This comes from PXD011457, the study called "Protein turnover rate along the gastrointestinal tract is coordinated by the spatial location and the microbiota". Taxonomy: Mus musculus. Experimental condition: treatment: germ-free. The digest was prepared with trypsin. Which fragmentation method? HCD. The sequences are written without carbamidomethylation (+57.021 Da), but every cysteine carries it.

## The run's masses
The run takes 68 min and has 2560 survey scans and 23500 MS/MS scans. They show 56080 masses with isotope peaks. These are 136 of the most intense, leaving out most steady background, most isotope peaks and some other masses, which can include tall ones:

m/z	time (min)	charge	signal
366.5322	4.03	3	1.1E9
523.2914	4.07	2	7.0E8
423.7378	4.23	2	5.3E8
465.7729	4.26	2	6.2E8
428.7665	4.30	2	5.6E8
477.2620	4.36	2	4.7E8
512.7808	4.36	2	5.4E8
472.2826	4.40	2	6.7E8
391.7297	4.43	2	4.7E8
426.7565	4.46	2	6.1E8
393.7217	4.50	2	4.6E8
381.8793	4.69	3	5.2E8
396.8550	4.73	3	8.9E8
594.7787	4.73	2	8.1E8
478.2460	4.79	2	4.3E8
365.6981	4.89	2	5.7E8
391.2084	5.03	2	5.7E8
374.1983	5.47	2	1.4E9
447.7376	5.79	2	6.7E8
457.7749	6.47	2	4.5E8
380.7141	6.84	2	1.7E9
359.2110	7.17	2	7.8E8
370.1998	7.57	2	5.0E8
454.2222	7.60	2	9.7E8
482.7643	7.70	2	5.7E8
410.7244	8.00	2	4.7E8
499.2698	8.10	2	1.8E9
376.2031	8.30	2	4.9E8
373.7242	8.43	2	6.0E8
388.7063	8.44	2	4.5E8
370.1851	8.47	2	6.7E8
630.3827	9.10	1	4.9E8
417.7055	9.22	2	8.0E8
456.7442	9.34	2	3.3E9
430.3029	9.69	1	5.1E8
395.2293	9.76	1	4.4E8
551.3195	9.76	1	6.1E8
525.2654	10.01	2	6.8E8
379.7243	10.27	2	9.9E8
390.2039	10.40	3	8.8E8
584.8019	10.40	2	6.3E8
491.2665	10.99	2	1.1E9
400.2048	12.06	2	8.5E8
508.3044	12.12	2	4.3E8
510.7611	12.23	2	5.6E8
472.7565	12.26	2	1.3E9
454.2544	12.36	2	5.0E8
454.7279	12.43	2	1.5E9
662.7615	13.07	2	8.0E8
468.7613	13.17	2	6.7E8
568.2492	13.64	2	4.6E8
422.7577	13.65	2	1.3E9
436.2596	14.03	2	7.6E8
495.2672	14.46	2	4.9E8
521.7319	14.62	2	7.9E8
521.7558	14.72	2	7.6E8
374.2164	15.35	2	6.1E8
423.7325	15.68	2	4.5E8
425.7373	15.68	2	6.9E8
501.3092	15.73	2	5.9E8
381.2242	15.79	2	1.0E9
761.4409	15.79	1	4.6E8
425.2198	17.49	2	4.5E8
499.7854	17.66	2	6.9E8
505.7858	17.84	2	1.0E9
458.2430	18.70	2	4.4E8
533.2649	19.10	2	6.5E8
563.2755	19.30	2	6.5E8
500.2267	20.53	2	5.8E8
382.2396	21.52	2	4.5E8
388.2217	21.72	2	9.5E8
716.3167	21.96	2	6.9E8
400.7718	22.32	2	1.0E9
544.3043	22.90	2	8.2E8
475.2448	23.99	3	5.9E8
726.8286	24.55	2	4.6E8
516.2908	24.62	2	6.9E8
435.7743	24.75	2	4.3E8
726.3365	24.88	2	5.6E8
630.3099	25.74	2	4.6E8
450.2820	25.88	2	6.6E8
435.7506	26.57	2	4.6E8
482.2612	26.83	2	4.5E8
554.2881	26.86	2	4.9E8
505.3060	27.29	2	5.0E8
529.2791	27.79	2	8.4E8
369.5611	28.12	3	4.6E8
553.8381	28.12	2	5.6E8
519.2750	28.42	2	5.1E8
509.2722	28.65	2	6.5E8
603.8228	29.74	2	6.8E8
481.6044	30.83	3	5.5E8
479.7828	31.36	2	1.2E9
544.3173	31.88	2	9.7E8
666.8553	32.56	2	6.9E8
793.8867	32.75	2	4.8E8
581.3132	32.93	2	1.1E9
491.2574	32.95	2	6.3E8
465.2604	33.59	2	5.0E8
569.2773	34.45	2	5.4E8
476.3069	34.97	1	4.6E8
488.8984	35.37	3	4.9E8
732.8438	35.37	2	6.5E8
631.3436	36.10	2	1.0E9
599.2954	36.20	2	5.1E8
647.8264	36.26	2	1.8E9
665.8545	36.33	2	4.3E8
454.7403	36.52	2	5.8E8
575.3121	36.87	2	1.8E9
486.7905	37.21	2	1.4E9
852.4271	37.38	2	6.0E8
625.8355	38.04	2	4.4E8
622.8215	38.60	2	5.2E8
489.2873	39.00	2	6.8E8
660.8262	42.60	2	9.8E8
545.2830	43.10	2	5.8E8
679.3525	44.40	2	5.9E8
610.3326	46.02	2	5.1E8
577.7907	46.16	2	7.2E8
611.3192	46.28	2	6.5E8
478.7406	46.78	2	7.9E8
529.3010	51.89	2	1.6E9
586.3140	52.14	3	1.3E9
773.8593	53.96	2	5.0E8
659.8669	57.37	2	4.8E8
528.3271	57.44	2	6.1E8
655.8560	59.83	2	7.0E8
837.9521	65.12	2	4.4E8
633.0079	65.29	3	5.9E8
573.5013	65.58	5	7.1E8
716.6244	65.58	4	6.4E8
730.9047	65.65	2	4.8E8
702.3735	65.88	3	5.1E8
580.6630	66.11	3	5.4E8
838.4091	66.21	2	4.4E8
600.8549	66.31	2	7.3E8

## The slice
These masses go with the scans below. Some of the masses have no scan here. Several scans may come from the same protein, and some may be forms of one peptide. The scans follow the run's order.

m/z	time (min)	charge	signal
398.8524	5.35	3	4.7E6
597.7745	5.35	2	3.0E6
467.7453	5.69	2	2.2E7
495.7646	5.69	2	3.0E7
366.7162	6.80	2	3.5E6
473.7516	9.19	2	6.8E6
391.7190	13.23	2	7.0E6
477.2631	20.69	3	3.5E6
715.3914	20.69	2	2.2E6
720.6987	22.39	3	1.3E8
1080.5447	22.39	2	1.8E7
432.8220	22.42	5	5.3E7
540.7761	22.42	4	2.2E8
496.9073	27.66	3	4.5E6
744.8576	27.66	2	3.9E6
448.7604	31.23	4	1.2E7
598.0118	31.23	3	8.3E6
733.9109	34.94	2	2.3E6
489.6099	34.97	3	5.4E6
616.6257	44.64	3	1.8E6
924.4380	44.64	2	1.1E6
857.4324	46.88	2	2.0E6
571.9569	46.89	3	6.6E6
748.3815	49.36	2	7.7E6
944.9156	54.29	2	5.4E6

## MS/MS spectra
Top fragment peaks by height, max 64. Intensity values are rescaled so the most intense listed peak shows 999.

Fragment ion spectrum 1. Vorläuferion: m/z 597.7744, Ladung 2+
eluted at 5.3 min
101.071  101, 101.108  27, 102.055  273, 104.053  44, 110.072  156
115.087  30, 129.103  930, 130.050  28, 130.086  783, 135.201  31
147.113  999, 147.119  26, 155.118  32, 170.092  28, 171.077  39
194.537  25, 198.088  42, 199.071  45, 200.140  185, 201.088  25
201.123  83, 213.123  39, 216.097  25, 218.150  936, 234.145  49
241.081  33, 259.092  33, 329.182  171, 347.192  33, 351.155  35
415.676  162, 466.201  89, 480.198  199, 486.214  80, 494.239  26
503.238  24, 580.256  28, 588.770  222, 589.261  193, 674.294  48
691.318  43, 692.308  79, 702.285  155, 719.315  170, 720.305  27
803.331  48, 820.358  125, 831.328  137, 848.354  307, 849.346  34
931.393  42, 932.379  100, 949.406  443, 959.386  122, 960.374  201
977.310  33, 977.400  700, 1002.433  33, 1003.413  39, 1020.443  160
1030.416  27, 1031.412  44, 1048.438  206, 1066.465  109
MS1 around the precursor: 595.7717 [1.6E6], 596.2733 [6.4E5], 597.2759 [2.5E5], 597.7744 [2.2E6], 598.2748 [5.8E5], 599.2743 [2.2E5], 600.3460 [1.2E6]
Peptide: QSMRSEEEAK
Certainty: almost certain
Other possibilities: -
Source protein: Protein kinase C delta type (Prkcd, P28867)
Peak assignments:
- 101.071: a1
- 101.108: Imm-K
- 102.055: Imm-E
- 104.053: Imm-M
- 129.103: y1-H2O
- 130.086: y1-NH3
- 147.113: y1
- 198.088: b2-H2O
- 199.071: b2-NH3
- 200.140: y2-H2O
- 201.088: int(EA)
- 201.123: y2-NH3
- 216.097: b2
- 218.150: y2
- 241.081: int(EE-H2O)
- 259.092: int(EE)
- 329.182: y3-H2O
- 347.192: y3
- 351.155: b6-H2O²⁺
- 415.676: b7-H2O²⁺
- 480.198: b8-H2O²⁺
- 486.214: b4-NH3
- 503.238: b4
- 588.770: precursor-H2O²⁺
- 589.261: precursor-NH3²⁺
- 674.294: y6-H2O
- 691.318: a6
- 692.308: y6
- 702.285: b6-NH3
- 719.315: b6
- 820.358: a7
- 831.328: b7-NH3
- 848.354: b7
- 949.406: a8
- 959.386: b8-H2O
- 960.374: b8-NH3
- 977.400: b8
- 1020.443: a9
- 1030.416: b9-H2O
- 1031.412: b9-NH3
- 1048.438: b9

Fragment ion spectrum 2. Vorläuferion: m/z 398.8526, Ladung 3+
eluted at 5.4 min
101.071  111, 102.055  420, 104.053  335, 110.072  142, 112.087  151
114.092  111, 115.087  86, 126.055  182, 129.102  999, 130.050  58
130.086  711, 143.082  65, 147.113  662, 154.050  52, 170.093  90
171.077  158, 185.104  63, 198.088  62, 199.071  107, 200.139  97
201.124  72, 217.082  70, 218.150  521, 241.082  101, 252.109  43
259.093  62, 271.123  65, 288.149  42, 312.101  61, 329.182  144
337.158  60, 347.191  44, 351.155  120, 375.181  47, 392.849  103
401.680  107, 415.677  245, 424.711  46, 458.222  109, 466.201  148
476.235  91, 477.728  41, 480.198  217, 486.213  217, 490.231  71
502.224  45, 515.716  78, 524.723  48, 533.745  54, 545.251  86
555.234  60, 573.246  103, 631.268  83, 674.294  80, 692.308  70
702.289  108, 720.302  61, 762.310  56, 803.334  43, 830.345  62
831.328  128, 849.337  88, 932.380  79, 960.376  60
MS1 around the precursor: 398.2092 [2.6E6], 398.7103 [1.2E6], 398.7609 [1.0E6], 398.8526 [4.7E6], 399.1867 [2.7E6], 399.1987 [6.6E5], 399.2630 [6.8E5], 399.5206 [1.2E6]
The same neutral mass as scan 1, at another charge and at about the same time. The peaks in common include that scan's y1, y2, y3 and y6.
Peptide: QSMRSEEEAK
Certainty: almost certain
Other possibilities: -
Source protein: Protein kinase C delta type (Prkcd, P28867)
Peak assignments:
- 101.071: a1
- 102.055: Imm-E
- 104.053: Imm-M
- 112.087: Imm-R-NH3
- 129.102: y1-H2O
- 130.086: y1-NH3
- 147.113: y1
- 198.088: b2-H2O
- 199.071: b2-NH3
- 200.139: y2-H2O
- 201.124: y2-NH3
- 217.082: int(SE)
- 218.150: y2
- 241.082: int(EE-H2O)
- 259.093: int(EE)
- 288.149: int(MR)
- 329.182: y3-H2O
- 347.191: y3
- 351.155: b6-H2O²⁺
- 375.181: int(SMR)
- 392.849: precursor-H2O³⁺
- 415.677: b7-H2O²⁺
- 424.711: y7²⁺
- 458.222: y4-H2O
- 476.235: y4
- 480.198: b8-H2O²⁺
- 486.213: b4-NH3
- 490.231: y8²⁺
- 502.224: int(RSEE)
- 515.716: b9-H2O²⁺
- 524.723: b9²⁺
- 533.745: y9²⁺
- 573.246: b5-NH3
- 674.294: y6-H2O
- 692.308: y6
- 702.289: b6-NH3
- 830.345: b7-H2O
- 831.328: b7-NH3
- 960.376: b8-NH3

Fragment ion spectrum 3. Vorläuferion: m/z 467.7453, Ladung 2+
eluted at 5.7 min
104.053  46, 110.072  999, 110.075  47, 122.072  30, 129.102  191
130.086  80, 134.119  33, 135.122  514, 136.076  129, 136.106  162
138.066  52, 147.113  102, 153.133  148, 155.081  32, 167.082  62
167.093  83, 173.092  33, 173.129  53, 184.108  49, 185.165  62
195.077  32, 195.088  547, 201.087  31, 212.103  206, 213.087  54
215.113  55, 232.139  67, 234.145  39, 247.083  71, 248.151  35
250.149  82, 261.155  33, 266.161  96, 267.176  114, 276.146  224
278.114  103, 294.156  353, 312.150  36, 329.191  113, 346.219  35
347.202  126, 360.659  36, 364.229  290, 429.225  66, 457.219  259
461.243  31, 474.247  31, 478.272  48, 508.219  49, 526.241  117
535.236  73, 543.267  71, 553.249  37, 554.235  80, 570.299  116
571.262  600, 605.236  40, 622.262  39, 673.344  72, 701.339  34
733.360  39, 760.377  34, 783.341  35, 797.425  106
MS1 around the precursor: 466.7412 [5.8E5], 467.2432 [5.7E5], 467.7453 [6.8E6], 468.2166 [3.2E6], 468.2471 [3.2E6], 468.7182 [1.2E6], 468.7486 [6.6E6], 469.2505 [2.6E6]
Peptide: HGVYNPNK(+6.02)
Certainty: almost certain
Other possibilities: -
Source protein: Malate dehydrogenase, mitochondrial (Mdh2, P08249)
Peak assignments:
- 110.072: Imm-H
- 135.122: y1-H2O
- 136.076: Imm-Y
- 136.106: y1-NH3
- 153.133: y1
- 167.093: a2
- 184.108: int(NP-CO)
- 195.088: b2
- 212.103: int(NP)
- 250.149: y2-NH3
- 266.161: a3
- 267.176: y2
- 276.146: b3-H2O
- 278.114: int(YN)
- 294.156: b3
- 346.219: y3-H2O
- 347.202: y3-NH3
- 364.229: y3
- 429.225: a4
- 457.219: b4
- 461.243: y4-NH3
- 478.272: y4
- 543.267: a5
- 553.249: b5-H2O
- 554.235: b5-NH3
- 571.262: b5
- 797.425: y7

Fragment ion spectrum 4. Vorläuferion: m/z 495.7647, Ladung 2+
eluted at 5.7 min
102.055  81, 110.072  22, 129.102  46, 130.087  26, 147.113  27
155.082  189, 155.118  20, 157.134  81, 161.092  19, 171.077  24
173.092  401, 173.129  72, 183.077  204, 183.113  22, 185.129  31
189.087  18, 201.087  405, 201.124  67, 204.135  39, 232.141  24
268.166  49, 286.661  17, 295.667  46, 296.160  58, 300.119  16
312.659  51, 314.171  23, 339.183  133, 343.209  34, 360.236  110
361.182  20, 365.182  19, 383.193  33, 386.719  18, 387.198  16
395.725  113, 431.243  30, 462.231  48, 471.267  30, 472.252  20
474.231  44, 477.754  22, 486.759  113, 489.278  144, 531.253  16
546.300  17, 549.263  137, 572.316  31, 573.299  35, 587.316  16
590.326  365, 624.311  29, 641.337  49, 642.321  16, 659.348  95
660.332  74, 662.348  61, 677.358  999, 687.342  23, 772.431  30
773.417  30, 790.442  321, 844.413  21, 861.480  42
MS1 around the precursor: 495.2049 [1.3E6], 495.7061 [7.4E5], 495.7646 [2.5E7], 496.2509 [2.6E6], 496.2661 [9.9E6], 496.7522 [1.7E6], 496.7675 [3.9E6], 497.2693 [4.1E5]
Peptide: EALSTERGK
Certainty: almost certain
Other possibilities: -
Source protein: Protein kinase C delta type (Prkcd, P28867)
Peak assignments:
- 102.055: a1
- 129.102: y1-H2O
- 130.087: y1-NH3
- 147.113: y1
- 157.134: int(AL-CO)
- 161.092: int(ST-CO)
- 171.077: int(ST-H2O)
- 173.092: a2
- 173.129: int(LS-CO)
- 183.077: b2-H2O
- 183.113: int(LS-H2O)
- 185.129: int(AL)
- 189.087: int(ST)
- 201.087: b2
- 201.124: int(LS)
- 204.135: y2
- 286.661: y5-H2O²⁺
- 295.667: y5²⁺
- 296.160: b3-H2O
- 314.171: b3
- 339.183: y6²⁺
- 343.209: y3-NH3
- 360.236: y3
- 383.193: b4-H2O
- 386.719: y7-H2O²⁺
- 387.198: int(TER)
- 395.725: y7²⁺
- 431.243: y8²⁺
- 471.267: y4-H2O
- 472.252: y4-NH3
- 474.231: int(STER)
- 486.759: precursor-H2O²⁺
- 489.278: y4
- 572.316: y5-H2O
- 573.299: y5-NH3
- 590.326: y5
- 659.348: y6-H2O
- 660.332: y6-NH3
- 677.358: y6
- 772.431: y7-H2O
- 773.417: y7-NH3
- 790.442: y7
- 844.413: b8
- 861.480: y8

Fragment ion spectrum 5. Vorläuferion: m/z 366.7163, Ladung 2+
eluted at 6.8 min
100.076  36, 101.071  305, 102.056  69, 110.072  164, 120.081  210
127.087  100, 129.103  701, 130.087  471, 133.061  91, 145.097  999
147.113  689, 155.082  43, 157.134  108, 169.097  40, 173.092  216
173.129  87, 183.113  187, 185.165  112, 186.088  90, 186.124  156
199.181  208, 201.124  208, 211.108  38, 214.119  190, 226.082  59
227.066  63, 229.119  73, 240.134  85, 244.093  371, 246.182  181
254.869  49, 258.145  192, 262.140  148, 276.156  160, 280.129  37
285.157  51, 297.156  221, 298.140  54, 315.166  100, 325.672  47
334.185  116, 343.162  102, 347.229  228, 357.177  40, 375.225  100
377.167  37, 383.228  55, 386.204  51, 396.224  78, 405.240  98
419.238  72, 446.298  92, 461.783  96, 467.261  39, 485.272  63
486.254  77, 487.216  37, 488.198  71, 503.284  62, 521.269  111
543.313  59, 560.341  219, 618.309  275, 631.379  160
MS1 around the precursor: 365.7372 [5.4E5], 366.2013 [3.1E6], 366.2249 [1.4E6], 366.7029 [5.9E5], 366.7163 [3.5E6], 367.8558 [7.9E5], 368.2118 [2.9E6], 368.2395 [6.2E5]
Peptide: TANVTVK
Certainty: almost certain
Other possibilities: -
Source protein: Tight junction protein ZO-3 (Tjp3, Q9QXY1)
Peak assignments:
- 129.103: y1-H2O
- 130.087: y1-NH3
- 145.097: a2
- 147.113: y1
- 155.082: b2-H2O
- 173.092: b2
- 246.182: y2
- 285.157: int(ANV)
- 297.156: int(NVT-H2O)
- 315.166: int(NVT)
- 347.229: y3
- 386.204: b4
- 446.298: y4
- 543.313: y5-NH3
- 560.341: y5
- 631.379: y6

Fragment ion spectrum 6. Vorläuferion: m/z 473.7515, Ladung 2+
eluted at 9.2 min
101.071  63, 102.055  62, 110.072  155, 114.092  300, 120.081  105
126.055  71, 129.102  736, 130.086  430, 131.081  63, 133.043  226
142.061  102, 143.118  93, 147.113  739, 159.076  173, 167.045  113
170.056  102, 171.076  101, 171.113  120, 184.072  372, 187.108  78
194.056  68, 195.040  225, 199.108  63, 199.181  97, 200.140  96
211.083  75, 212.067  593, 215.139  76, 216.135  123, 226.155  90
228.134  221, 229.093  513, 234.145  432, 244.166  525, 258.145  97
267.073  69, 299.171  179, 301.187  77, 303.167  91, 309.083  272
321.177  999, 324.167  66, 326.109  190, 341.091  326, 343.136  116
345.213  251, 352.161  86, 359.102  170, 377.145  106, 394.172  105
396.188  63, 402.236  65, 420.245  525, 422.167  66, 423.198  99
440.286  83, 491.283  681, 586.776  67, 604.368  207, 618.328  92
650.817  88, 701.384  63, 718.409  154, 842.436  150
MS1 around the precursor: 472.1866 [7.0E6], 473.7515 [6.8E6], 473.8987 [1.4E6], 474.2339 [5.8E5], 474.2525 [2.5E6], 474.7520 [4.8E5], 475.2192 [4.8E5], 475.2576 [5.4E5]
Peptide: NNNLAVSSK
Certainty: almost certain
Other possibilities: -
Source protein: V-type proton ATPase subunit C 1 (Atp6v1c1, Q9Z1G3)
Peak assignments:
- 129.102: y1-H2O
- 130.086: y1-NH3
- 143.118: int(AV-CO)
- 147.113: y1
- 171.113: int(AV)
- 187.108: int(VS)
- 200.140: int(NL-CO)
- 211.083: b2-H2O
- 212.067: b2-NH3
- 216.135: y2-H2O
- 228.134: int(NL)
- 229.093: b2
- 234.145: y2
- 258.145: int(AVS)
- 299.171: int(NLA)
- 303.167: y3-H2O
- 321.177: y3
- 326.109: b3-NH3
- 343.136: b3
- 402.236: y4-H2O
- 420.245: y4
- 491.283: y5
- 604.368: y6
- 701.384: y7-NH3
- 718.409: y7

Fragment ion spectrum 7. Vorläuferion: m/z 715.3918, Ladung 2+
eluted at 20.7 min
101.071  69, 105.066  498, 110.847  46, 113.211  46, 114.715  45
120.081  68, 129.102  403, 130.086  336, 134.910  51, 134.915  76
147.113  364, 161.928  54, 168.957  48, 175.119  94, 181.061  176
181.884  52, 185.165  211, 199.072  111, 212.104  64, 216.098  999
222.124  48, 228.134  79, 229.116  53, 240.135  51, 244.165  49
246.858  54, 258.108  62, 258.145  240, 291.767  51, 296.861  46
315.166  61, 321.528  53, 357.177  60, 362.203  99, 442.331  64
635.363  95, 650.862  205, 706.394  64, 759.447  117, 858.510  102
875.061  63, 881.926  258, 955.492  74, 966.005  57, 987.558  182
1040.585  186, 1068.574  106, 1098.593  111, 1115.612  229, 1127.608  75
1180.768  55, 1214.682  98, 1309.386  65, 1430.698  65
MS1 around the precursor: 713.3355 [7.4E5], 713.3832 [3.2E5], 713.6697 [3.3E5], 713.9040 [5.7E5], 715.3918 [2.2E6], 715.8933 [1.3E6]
Peptide: SQVQEVRQLSQK
Certainty: almost certain
Other possibilities: -
Source protein: Diablo IAP-binding mitochondrial protein (Diablo, Q9JIQ3)
Peak assignments:
- 101.071: Imm-Q
- 129.102: y1-H2O
- 130.086: y1-NH3
- 147.113: y1
- 199.072: b2-NH3
- 216.098: b2
- 228.134: int(QV)
- 229.116: int(EV)
- 258.108: int(QE)
- 258.145: y2-NH3
- 315.166: b3
- 357.177: int(VQE)
- 362.203: y3
- 706.394: precursor-H2O²⁺
- 759.447: y6
- 858.510: y7
- 955.492: b8
- 987.558: y8
- 1040.585: a9
- 1068.574: b9
- 1098.593: y9-NH3
- 1115.612: y9
- 1214.682: y10

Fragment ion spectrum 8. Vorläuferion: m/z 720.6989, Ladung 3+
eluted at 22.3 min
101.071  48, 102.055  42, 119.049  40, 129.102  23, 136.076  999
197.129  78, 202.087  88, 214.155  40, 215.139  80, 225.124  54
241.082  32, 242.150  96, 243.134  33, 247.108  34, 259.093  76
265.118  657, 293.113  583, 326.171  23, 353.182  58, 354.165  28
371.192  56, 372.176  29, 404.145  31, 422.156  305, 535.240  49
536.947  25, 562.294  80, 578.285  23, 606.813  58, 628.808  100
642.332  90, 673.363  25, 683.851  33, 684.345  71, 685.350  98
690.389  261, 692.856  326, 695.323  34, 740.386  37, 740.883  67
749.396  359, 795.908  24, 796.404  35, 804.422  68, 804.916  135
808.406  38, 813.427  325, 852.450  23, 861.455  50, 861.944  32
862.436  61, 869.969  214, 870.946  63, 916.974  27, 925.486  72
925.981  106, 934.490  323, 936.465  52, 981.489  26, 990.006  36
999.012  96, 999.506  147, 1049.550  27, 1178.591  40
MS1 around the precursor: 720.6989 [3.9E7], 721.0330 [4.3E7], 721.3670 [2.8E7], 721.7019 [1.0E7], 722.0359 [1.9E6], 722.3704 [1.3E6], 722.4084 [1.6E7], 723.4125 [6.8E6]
Peptide: YEELQITAGRHGDSVRNSK
Certainty: almost certain
Other possibilities: -
Source protein: Keratin, type II cytoskeletal 1 (KRT1, P04264, Homo sapiens) (or a close relative), a common contaminant
Peak assignments:
- 101.071: Imm-Q
- 102.055: Imm-E
- 129.102: y1-H2O
- 136.076: Imm-Y
- 197.129: int(IT-H2O)
- 214.155: int(LQ-CO)
- 215.139: int(IT)
- 225.124: int(EL-H2O)
- 241.082: int(EE-H2O)
- 242.150: int(LQ)
- 243.134: int(EL)
- 259.093: int(EE)
- 265.118: a2
- 293.113: b2
- 353.182: int(ELQ-H2O)
- 354.165: int(EEL-H2O)
- 371.192: int(ELQ)
- 372.176: int(EEL)
- 404.145: b3-H2O
- 422.156: b3
- 535.240: b4
- 606.813: y11²⁺
- 642.332: y12²⁺
- 673.363: y6-NH3
- 683.851: y13-H2O²⁺
- 684.345: y13-NH3²⁺
- 690.389: y6
- 692.856: y13²⁺
- 740.386: y14-H2O²⁺
- 740.883: y14-NH3²⁺
- 749.396: y14²⁺
- 804.422: y15-H2O²⁺
- 804.916: y15-NH3²⁺
- 813.427: y15²⁺
- 861.455: y16-NH3²⁺
- 862.436: y8
- 869.969: y16²⁺
- 925.486: y17-H2O²⁺
- 925.981: y17-NH3²⁺
- 934.490: y17²⁺
- 981.489: y9-H2O
- 990.006: y18-H2O²⁺
- 999.012: y18²⁺
- 999.506: y18²⁺ iso1

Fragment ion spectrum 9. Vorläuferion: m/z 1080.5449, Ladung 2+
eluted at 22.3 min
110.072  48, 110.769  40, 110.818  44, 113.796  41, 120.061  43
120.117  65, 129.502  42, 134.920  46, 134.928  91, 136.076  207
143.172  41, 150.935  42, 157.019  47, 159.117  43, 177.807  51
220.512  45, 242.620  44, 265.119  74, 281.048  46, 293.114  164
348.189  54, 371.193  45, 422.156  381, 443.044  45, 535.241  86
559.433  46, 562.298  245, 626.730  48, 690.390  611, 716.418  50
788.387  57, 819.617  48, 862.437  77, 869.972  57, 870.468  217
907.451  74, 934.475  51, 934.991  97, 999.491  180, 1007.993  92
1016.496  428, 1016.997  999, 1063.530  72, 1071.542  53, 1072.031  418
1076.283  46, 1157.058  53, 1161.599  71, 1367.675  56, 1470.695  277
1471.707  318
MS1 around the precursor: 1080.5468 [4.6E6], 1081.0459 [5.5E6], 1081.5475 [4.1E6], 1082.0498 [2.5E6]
The same neutral mass as scan 8, at another charge and at about the same time. The peaks in common include that scan's b2, b3, b4, y6, y8 and y16²⁺.
Peptide: YEELQITAGRHGDSVRNSK
Certainty: highly likely
Other possibilities: -
Source protein: Keratin, type II cytoskeletal 1 (KRT1, P04264, Homo sapiens) (or a close relative), a common contaminant
Peak assignments:
- 110.072: Imm-H
- 136.076: Imm-Y
- 265.119: a2
- 293.114: b2
- 348.189: y3
- 371.193: int(ELQ)
- 422.156: b3
- 535.241: b4
- 690.390: y6
- 788.387: y7-NH3
- 862.437: y8
- 869.972: y16²⁺
- 999.491: y9
- 1071.542: precursor-H2O²⁺
- 1072.031: precursor-NH3²⁺
- 1161.599: b10
- 1367.675: y13-NH3
- 1470.695: b13
- 1471.707: b13 iso1

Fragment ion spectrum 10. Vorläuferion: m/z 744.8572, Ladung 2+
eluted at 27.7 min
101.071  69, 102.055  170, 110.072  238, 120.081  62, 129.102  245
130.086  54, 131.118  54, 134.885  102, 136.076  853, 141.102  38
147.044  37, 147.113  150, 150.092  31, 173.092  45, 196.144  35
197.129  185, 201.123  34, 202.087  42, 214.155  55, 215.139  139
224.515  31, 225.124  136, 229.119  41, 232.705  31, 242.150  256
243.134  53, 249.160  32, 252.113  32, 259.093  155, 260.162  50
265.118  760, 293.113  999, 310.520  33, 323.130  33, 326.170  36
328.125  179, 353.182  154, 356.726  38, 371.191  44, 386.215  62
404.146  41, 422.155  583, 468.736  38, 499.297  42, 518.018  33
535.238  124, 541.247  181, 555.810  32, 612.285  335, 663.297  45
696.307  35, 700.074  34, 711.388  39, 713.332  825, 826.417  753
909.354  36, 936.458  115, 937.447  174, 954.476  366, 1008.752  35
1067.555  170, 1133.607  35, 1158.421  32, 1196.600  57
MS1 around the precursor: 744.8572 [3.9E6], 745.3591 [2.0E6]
Against scan 8, the neutral mass is about 671.38 Da lighter. The peaks in common include that scan's b2, b3 and b4.
Peptide: YEELQITAGRHGD
Certainty: almost certain
Other possibilities: -
Source protein: Keratin, type II cytoskeletal 1 (KRT1, P04264, Homo sapiens) (or a close relative), a common contaminant
Peak assignments:
- 101.071: Imm-Q
- 102.055: Imm-E
- 110.072: Imm-H
- 136.076: Imm-Y
- 173.092: int(TA)
- 197.129: int(IT-H2O)
- 214.155: int(LQ-CO)
- 215.139: int(IT)
- 225.124: int(EL-H2O)
- 242.150: int(LQ)
- 243.134: int(EL)
- 259.093: int(EE)
- 265.118: a2
- 293.113: b2
- 328.125: y3
- 353.182: int(ELQ-H2O)
- 371.191: int(ELQ)
- 386.215: int(TAGR)
- 404.146: b3-H2O
- 422.155: b3
- 468.736: y9-H2O²⁺
- 535.238: b4
- 541.247: y5
- 612.285: y6
- 663.297: b5
- 696.307: y7-NH3
- 713.332: y7
- 826.417: y8
- 936.458: y9-H2O
- 937.447: y9-NH3
- 954.476: y9
- 1067.555: y10
- 1196.600: y11

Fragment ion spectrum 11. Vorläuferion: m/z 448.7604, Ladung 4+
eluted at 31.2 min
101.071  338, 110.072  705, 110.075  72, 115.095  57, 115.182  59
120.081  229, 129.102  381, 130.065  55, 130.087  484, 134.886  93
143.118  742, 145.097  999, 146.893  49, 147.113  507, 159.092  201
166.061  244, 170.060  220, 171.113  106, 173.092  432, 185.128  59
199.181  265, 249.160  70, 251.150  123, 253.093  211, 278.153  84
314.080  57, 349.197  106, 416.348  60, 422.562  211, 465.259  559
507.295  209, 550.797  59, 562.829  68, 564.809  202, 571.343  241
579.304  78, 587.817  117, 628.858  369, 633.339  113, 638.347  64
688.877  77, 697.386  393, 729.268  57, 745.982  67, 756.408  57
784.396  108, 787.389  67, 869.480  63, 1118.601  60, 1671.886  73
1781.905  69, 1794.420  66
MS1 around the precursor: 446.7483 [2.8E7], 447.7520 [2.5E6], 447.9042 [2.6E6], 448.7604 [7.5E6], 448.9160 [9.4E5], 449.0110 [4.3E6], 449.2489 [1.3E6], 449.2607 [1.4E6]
Peptide: TALIHDGLARGIREAAK
Certainty: highly likely
Other possibilities: -
Source protein: Small ribosomal subunit protein eS12 (Rps12, P63323)
Peak assignments:
- 110.072: Imm-H
- 129.102: y1-H2O
- 130.087: y1-NH3
- 143.118: int(GL-CO)
- 145.097: y3²⁺
- 147.113: y1
- 171.113: int(GL)
- 173.092: b2
- 185.128: int(AL)
- 251.150: int(IH)
- 253.093: int(HD)
- 465.259: y13³⁺
- 562.829: y11-NH3²⁺
- 571.343: y11²⁺
- 628.858: y12²⁺
- 633.339: b6-H2O
- 688.877: y13-NH3²⁺
- 697.386: y13²⁺

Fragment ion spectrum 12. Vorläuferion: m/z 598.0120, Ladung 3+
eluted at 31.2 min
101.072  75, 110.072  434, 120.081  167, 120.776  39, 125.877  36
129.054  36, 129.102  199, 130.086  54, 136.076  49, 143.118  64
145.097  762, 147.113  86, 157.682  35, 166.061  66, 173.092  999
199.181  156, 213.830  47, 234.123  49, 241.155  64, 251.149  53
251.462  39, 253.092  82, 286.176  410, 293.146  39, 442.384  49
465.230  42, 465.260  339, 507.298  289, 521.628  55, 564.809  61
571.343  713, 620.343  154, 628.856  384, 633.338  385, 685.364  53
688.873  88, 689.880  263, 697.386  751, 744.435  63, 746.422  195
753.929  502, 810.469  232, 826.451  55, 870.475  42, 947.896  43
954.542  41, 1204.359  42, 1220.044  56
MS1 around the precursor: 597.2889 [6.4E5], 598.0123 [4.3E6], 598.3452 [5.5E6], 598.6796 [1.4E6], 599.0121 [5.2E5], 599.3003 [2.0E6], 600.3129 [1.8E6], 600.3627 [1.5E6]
Same neutral mass as scan 11, at another charge and at about the same time. Recurring here: scan 11's b2, y1, y3²⁺, y11²⁺, y12²⁺ and y13²⁺.
Peptide: TALIHDGLARGIREAAK
Certainty: almost certain
Other possibilities: -
Source protein: Small ribosomal subunit protein eS12 (Rps12, P63323)
Peak assignments:
- 110.072: Imm-H
- 129.102: y1-H2O
- 130.086: y1-NH3
- 145.097: y3²⁺
- 147.113: y1
- 173.092: b2
- 251.149: int(IH)
- 253.092: int(HD)
- 286.176: b3
- 571.343: y11²⁺
- 620.343: y12-NH3²⁺
- 628.856: y12²⁺
- 633.338: b6-H2O
- 688.873: y13-NH3²⁺
- 697.386: y13²⁺
- 744.435: y7
- 753.929: y14²⁺
- 810.469: y15²⁺
- 954.542: y9-NH3

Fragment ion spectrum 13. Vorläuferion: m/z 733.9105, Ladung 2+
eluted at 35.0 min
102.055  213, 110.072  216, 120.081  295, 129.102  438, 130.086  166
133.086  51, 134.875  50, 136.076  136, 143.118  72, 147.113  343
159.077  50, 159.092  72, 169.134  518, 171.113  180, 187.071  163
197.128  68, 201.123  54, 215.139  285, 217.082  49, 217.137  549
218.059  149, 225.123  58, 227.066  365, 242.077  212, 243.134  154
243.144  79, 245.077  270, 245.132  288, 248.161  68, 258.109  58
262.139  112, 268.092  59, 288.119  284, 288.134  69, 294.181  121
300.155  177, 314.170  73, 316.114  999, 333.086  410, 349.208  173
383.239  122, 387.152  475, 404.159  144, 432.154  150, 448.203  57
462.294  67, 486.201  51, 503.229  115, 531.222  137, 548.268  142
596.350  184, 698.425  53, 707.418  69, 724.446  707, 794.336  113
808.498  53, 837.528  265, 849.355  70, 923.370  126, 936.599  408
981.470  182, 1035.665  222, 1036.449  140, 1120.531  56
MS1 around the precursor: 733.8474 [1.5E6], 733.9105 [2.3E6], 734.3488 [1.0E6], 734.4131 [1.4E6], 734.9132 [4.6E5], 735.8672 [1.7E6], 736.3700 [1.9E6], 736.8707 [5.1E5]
Peptide: GCDVVVIPAGVPRK
Certainty: almost certain
Other possibilities: -
Source protein: Malate dehydrogenase, mitochondrial (Mdh2, P08249)
Peak assignments:
- 129.102: y1-H2O
- 130.086: y1-NH3
- 147.113: y1
- 218.059: b2
- 314.170: int(DVV)
- 333.086: b3
- 383.239: y3-NH3
- 404.159: a4
- 432.154: b4
- 503.229: a5
- 531.222: b5
- 707.418: y7-NH3
- 724.446: y7
- 837.528: y8
- 936.599: y9
- 1035.665: y10

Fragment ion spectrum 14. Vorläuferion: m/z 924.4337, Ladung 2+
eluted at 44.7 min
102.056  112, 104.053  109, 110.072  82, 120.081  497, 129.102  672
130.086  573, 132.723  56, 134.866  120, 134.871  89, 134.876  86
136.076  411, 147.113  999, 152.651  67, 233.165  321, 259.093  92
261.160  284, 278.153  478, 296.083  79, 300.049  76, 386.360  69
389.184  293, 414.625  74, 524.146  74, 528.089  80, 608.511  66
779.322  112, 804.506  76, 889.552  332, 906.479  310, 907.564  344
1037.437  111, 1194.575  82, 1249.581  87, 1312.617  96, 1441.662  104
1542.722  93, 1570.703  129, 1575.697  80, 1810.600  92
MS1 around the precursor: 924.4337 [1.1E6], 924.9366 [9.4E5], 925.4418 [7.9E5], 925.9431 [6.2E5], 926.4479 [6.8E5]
Peptide: FIVRDFQYNEEEMK
Certainty: almost certain
Other possibilities: -
Source protein: V-type proton ATPase subunit C 1 (Atp6v1c1, Q9Z1G3)
Peak assignments:
- 102.056: Imm-E
- 104.053: Imm-M
- 120.081: Imm-F
- 129.102: y1-H2O
- 130.086: y1-NH3
- 136.076: Imm-Y
- 147.113: y1
- 233.165: a2
- 259.093: int(EE)
- 261.160: b2
- 278.153: y2
- 389.184: y3-H2O
- 779.322: y6
- 906.479: b7
- 1312.617: b10
- 1441.662: b11
- 1542.722: a12
- 1570.703: b12

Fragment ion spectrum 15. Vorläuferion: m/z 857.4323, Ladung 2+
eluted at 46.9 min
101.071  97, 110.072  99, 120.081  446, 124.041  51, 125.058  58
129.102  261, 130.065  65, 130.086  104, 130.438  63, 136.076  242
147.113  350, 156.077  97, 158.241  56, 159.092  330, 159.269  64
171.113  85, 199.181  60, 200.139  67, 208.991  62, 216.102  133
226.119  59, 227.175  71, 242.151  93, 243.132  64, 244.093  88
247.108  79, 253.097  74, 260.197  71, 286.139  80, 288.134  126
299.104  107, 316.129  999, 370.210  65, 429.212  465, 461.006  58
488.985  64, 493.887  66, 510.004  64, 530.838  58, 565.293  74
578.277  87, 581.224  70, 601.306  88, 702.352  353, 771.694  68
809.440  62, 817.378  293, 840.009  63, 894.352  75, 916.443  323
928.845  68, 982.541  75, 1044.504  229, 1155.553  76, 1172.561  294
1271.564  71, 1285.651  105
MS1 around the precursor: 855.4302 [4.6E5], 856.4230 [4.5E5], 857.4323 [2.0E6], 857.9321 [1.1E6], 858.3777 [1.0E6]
Peptide: WELLQQVDTSTRTH
Certainty: almost certain
Other possibilities: -
Source protein: Keratin, type II cytoskeletal 1 (KRT1, P04264, Homo sapiens) (or a close relative), a common contaminant
Peak assignments:
- 101.071: Imm-Q
- 110.072: Imm-H
- 156.077: y1
- 159.092: Imm-W
- 199.181: int(LL-CO)
- 227.175: int(LL)
- 242.151: int(LQ)
- 243.132: int(EL)
- 288.134: a2
- 316.129: b2
- 370.210: int(LQQ)
- 429.212: b3
- 578.277: y10-NH3²⁺
- 601.306: y5
- 702.352: y6
- 817.378: y7
- 916.443: y8
- 1044.504: y9
- 1172.561: y10
- 1285.651: y11

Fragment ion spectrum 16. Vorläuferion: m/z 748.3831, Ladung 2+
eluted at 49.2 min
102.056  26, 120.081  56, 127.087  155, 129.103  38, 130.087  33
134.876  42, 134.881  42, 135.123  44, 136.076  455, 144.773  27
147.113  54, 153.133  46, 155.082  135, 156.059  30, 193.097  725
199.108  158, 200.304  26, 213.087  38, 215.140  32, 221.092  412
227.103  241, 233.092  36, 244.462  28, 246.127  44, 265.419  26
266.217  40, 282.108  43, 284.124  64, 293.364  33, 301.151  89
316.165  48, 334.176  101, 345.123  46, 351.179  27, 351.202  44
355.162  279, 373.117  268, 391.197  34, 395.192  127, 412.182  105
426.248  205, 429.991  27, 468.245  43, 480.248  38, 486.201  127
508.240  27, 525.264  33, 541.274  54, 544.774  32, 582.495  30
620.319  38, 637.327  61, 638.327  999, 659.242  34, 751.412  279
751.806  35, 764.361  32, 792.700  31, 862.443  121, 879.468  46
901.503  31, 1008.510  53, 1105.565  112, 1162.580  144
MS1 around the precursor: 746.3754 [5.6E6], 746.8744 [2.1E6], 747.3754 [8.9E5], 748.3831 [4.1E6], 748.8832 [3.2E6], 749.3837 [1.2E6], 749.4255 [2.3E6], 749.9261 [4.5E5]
Peptide: GYLGPEQLPDCLK(+6.02)
Certainty: almost certain
Other possibilities: -
Source protein: Malate dehydrogenase, mitochondrial (Mdh2, P08249)
Peak assignments:
- 102.056: Imm-E
- 127.087: int(GP-CO)
- 135.123: y1-H2O
- 136.076: Imm-Y
- 153.133: y1
- 155.082: int(GP)
- 193.097: a2
- 199.108: int(PE-CO)
- 213.087: int(PD)
- 221.092: b2
- 227.103: int(PE)
- 266.217: y2
- 284.124: int(GPE)
- 316.165: b3-H2O
- 334.176: b3
- 355.162: int(PEQ)
- 373.117: int(PDC)
- 391.197: b4
- 412.182: int(GPEQ)
- 426.248: y3
- 468.245: int(PEQL)
- 486.201: int(LPDC)
- 541.274: y4
- 544.774: y9-NH3²⁺
- 620.319: y5-H2O
- 638.327: y5
- 751.412: y6
- 862.443: y7-NH3
- 879.468: y7
- 1008.510: y8
- 1105.565: y9
- 1162.580: y10

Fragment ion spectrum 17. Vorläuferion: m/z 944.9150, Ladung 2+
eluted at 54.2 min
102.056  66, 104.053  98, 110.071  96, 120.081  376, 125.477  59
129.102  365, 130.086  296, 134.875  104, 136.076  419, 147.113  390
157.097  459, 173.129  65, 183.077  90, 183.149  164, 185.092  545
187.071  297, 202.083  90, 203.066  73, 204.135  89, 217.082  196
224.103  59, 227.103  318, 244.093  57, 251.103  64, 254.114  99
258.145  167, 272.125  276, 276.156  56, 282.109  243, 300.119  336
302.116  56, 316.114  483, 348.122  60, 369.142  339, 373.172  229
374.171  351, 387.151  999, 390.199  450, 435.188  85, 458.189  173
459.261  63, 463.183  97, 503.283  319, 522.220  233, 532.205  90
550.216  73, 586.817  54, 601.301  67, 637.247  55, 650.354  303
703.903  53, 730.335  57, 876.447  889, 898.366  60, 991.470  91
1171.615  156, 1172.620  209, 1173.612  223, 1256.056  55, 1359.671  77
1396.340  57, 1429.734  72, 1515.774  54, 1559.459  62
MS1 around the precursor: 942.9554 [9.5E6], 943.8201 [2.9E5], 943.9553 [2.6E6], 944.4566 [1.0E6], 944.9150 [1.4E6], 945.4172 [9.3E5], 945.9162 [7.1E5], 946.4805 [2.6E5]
Peptide: SPSDYSNFDPEFLNEK
Certainty: almost certain
Other possibilities: -
Source protein: Protein kinase C delta type (Prkcd, P28867)
Peak assignments:
- 102.056: Imm-E
- 120.081: Imm-F
- 129.102: y1-H2O
- 130.086: y1-NH3
- 136.076: Imm-Y
- 147.113: y1
- 157.097: a2
- 185.092: b2
- 202.083: int(SN)
- 203.066: int(SD)
- 227.103: int(PE)
- 244.093: int(NE)
- 251.103: int(YS)
- 254.114: b3-H2O
- 258.145: y2-H2O
- 272.125: b3
- 276.156: y2
- 282.109: int(PSD-H2O)
- 300.119: int(PSD)
- 369.142: b4-H2O
- 373.172: y3-NH3
- 374.171: int(PEF)
- 387.151: b4
- 390.199: y3
- 463.183: int(PSDY)
- 503.283: y4
- 522.220: a5
- 532.205: b5-H2O
- 550.216: b5
- 601.301: int(PEFLN)
- 637.247: b6
- 650.354: y5
- 876.447: y7
- 898.366: b8
- 991.470: y8

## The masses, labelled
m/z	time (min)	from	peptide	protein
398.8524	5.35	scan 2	QSMRSEEEAK	Prkcd
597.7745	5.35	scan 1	QSMRSEEEAK	Prkcd
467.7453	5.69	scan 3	HGVYNPNK(+6.02)	Mdh2
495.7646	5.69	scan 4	EALSTERGK	Prkcd
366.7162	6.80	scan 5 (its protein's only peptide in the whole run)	TANVTVK	Tjp3 (rests on one peptide)
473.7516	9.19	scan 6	NNNLAVSSK	Atp6v1c1
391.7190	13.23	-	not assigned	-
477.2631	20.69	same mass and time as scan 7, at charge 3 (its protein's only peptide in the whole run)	SQVQEVRQLSQK	Diablo (rests on one peptide)
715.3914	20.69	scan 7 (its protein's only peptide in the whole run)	SQVQEVRQLSQK	Diablo (rests on one peptide)
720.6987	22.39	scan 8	YEELQITAGRHGDSVRNSK	KRT1 of Homo sapiens (or a close relative), a contaminant
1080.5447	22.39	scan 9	YEELQITAGRHGDSVRNSK	KRT1 of Homo sapiens (or a close relative), a contaminant
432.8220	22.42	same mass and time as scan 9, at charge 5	YEELQITAGRHGDSVRNSK	KRT1 of Homo sapiens (or a close relative), a contaminant
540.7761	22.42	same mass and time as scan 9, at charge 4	YEELQITAGRHGDSVRNSK	KRT1 of Homo sapiens (or a close relative), a contaminant
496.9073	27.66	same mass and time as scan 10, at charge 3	YEELQITAGRHGD	KRT1 of Homo sapiens (or a close relative), a contaminant
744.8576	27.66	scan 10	YEELQITAGRHGD	KRT1 of Homo sapiens (or a close relative), a contaminant
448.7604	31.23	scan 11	TALIHDGLARGIREAAK	Rps12
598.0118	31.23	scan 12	TALIHDGLARGIREAAK	Rps12
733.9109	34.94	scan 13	GCDVVVIPAGVPRK	Mdh2
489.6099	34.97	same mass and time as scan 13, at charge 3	GCDVVVIPAGVPRK	Mdh2
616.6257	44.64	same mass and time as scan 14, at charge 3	FIVRDFQYNEEEMK	Atp6v1c1
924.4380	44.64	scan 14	FIVRDFQYNEEEMK	Atp6v1c1
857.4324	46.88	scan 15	WELLQQVDTSTRTH	KRT1 of Homo sapiens (or a close relative), a contaminant
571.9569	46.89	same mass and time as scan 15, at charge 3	WELLQQVDTSTRTH	KRT1 of Homo sapiens (or a close relative), a contaminant
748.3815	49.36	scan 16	GYLGPEQLPDCLK(+6.02)	Mdh2
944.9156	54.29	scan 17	SPSDYSNFDPEFLNEK	Prkcd

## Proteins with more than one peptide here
- Scans 1, 2, 4 and 17: 3 peptides of Protein kinase C delta type (Prkcd, P28867). These scans cover residues 34-42, 129-138 and 624-639 of its 674 residues.
- Scans 3, 13 and 16: 3 peptides of Malate dehydrogenase, mitochondrial (Mdh2, P08249). These scans cover residues 79-105 and 158-165 of its 338 residues.
- Scans 6 and 14: 2 peptides of V-type proton ATPase subunit C 1 (Atp6v1c1, Q9Z1G3). These scans cover residues 29-37 and 246-259 of its 382 residues.
- Scans 8, 9, 10 and 15: 3 peptides of Keratin, type II cytoskeletal 1 (KRT1, P04264, Homo sapiens), a common contaminant. These scans cover residues 212-225 and 377-395 of its 644 residues.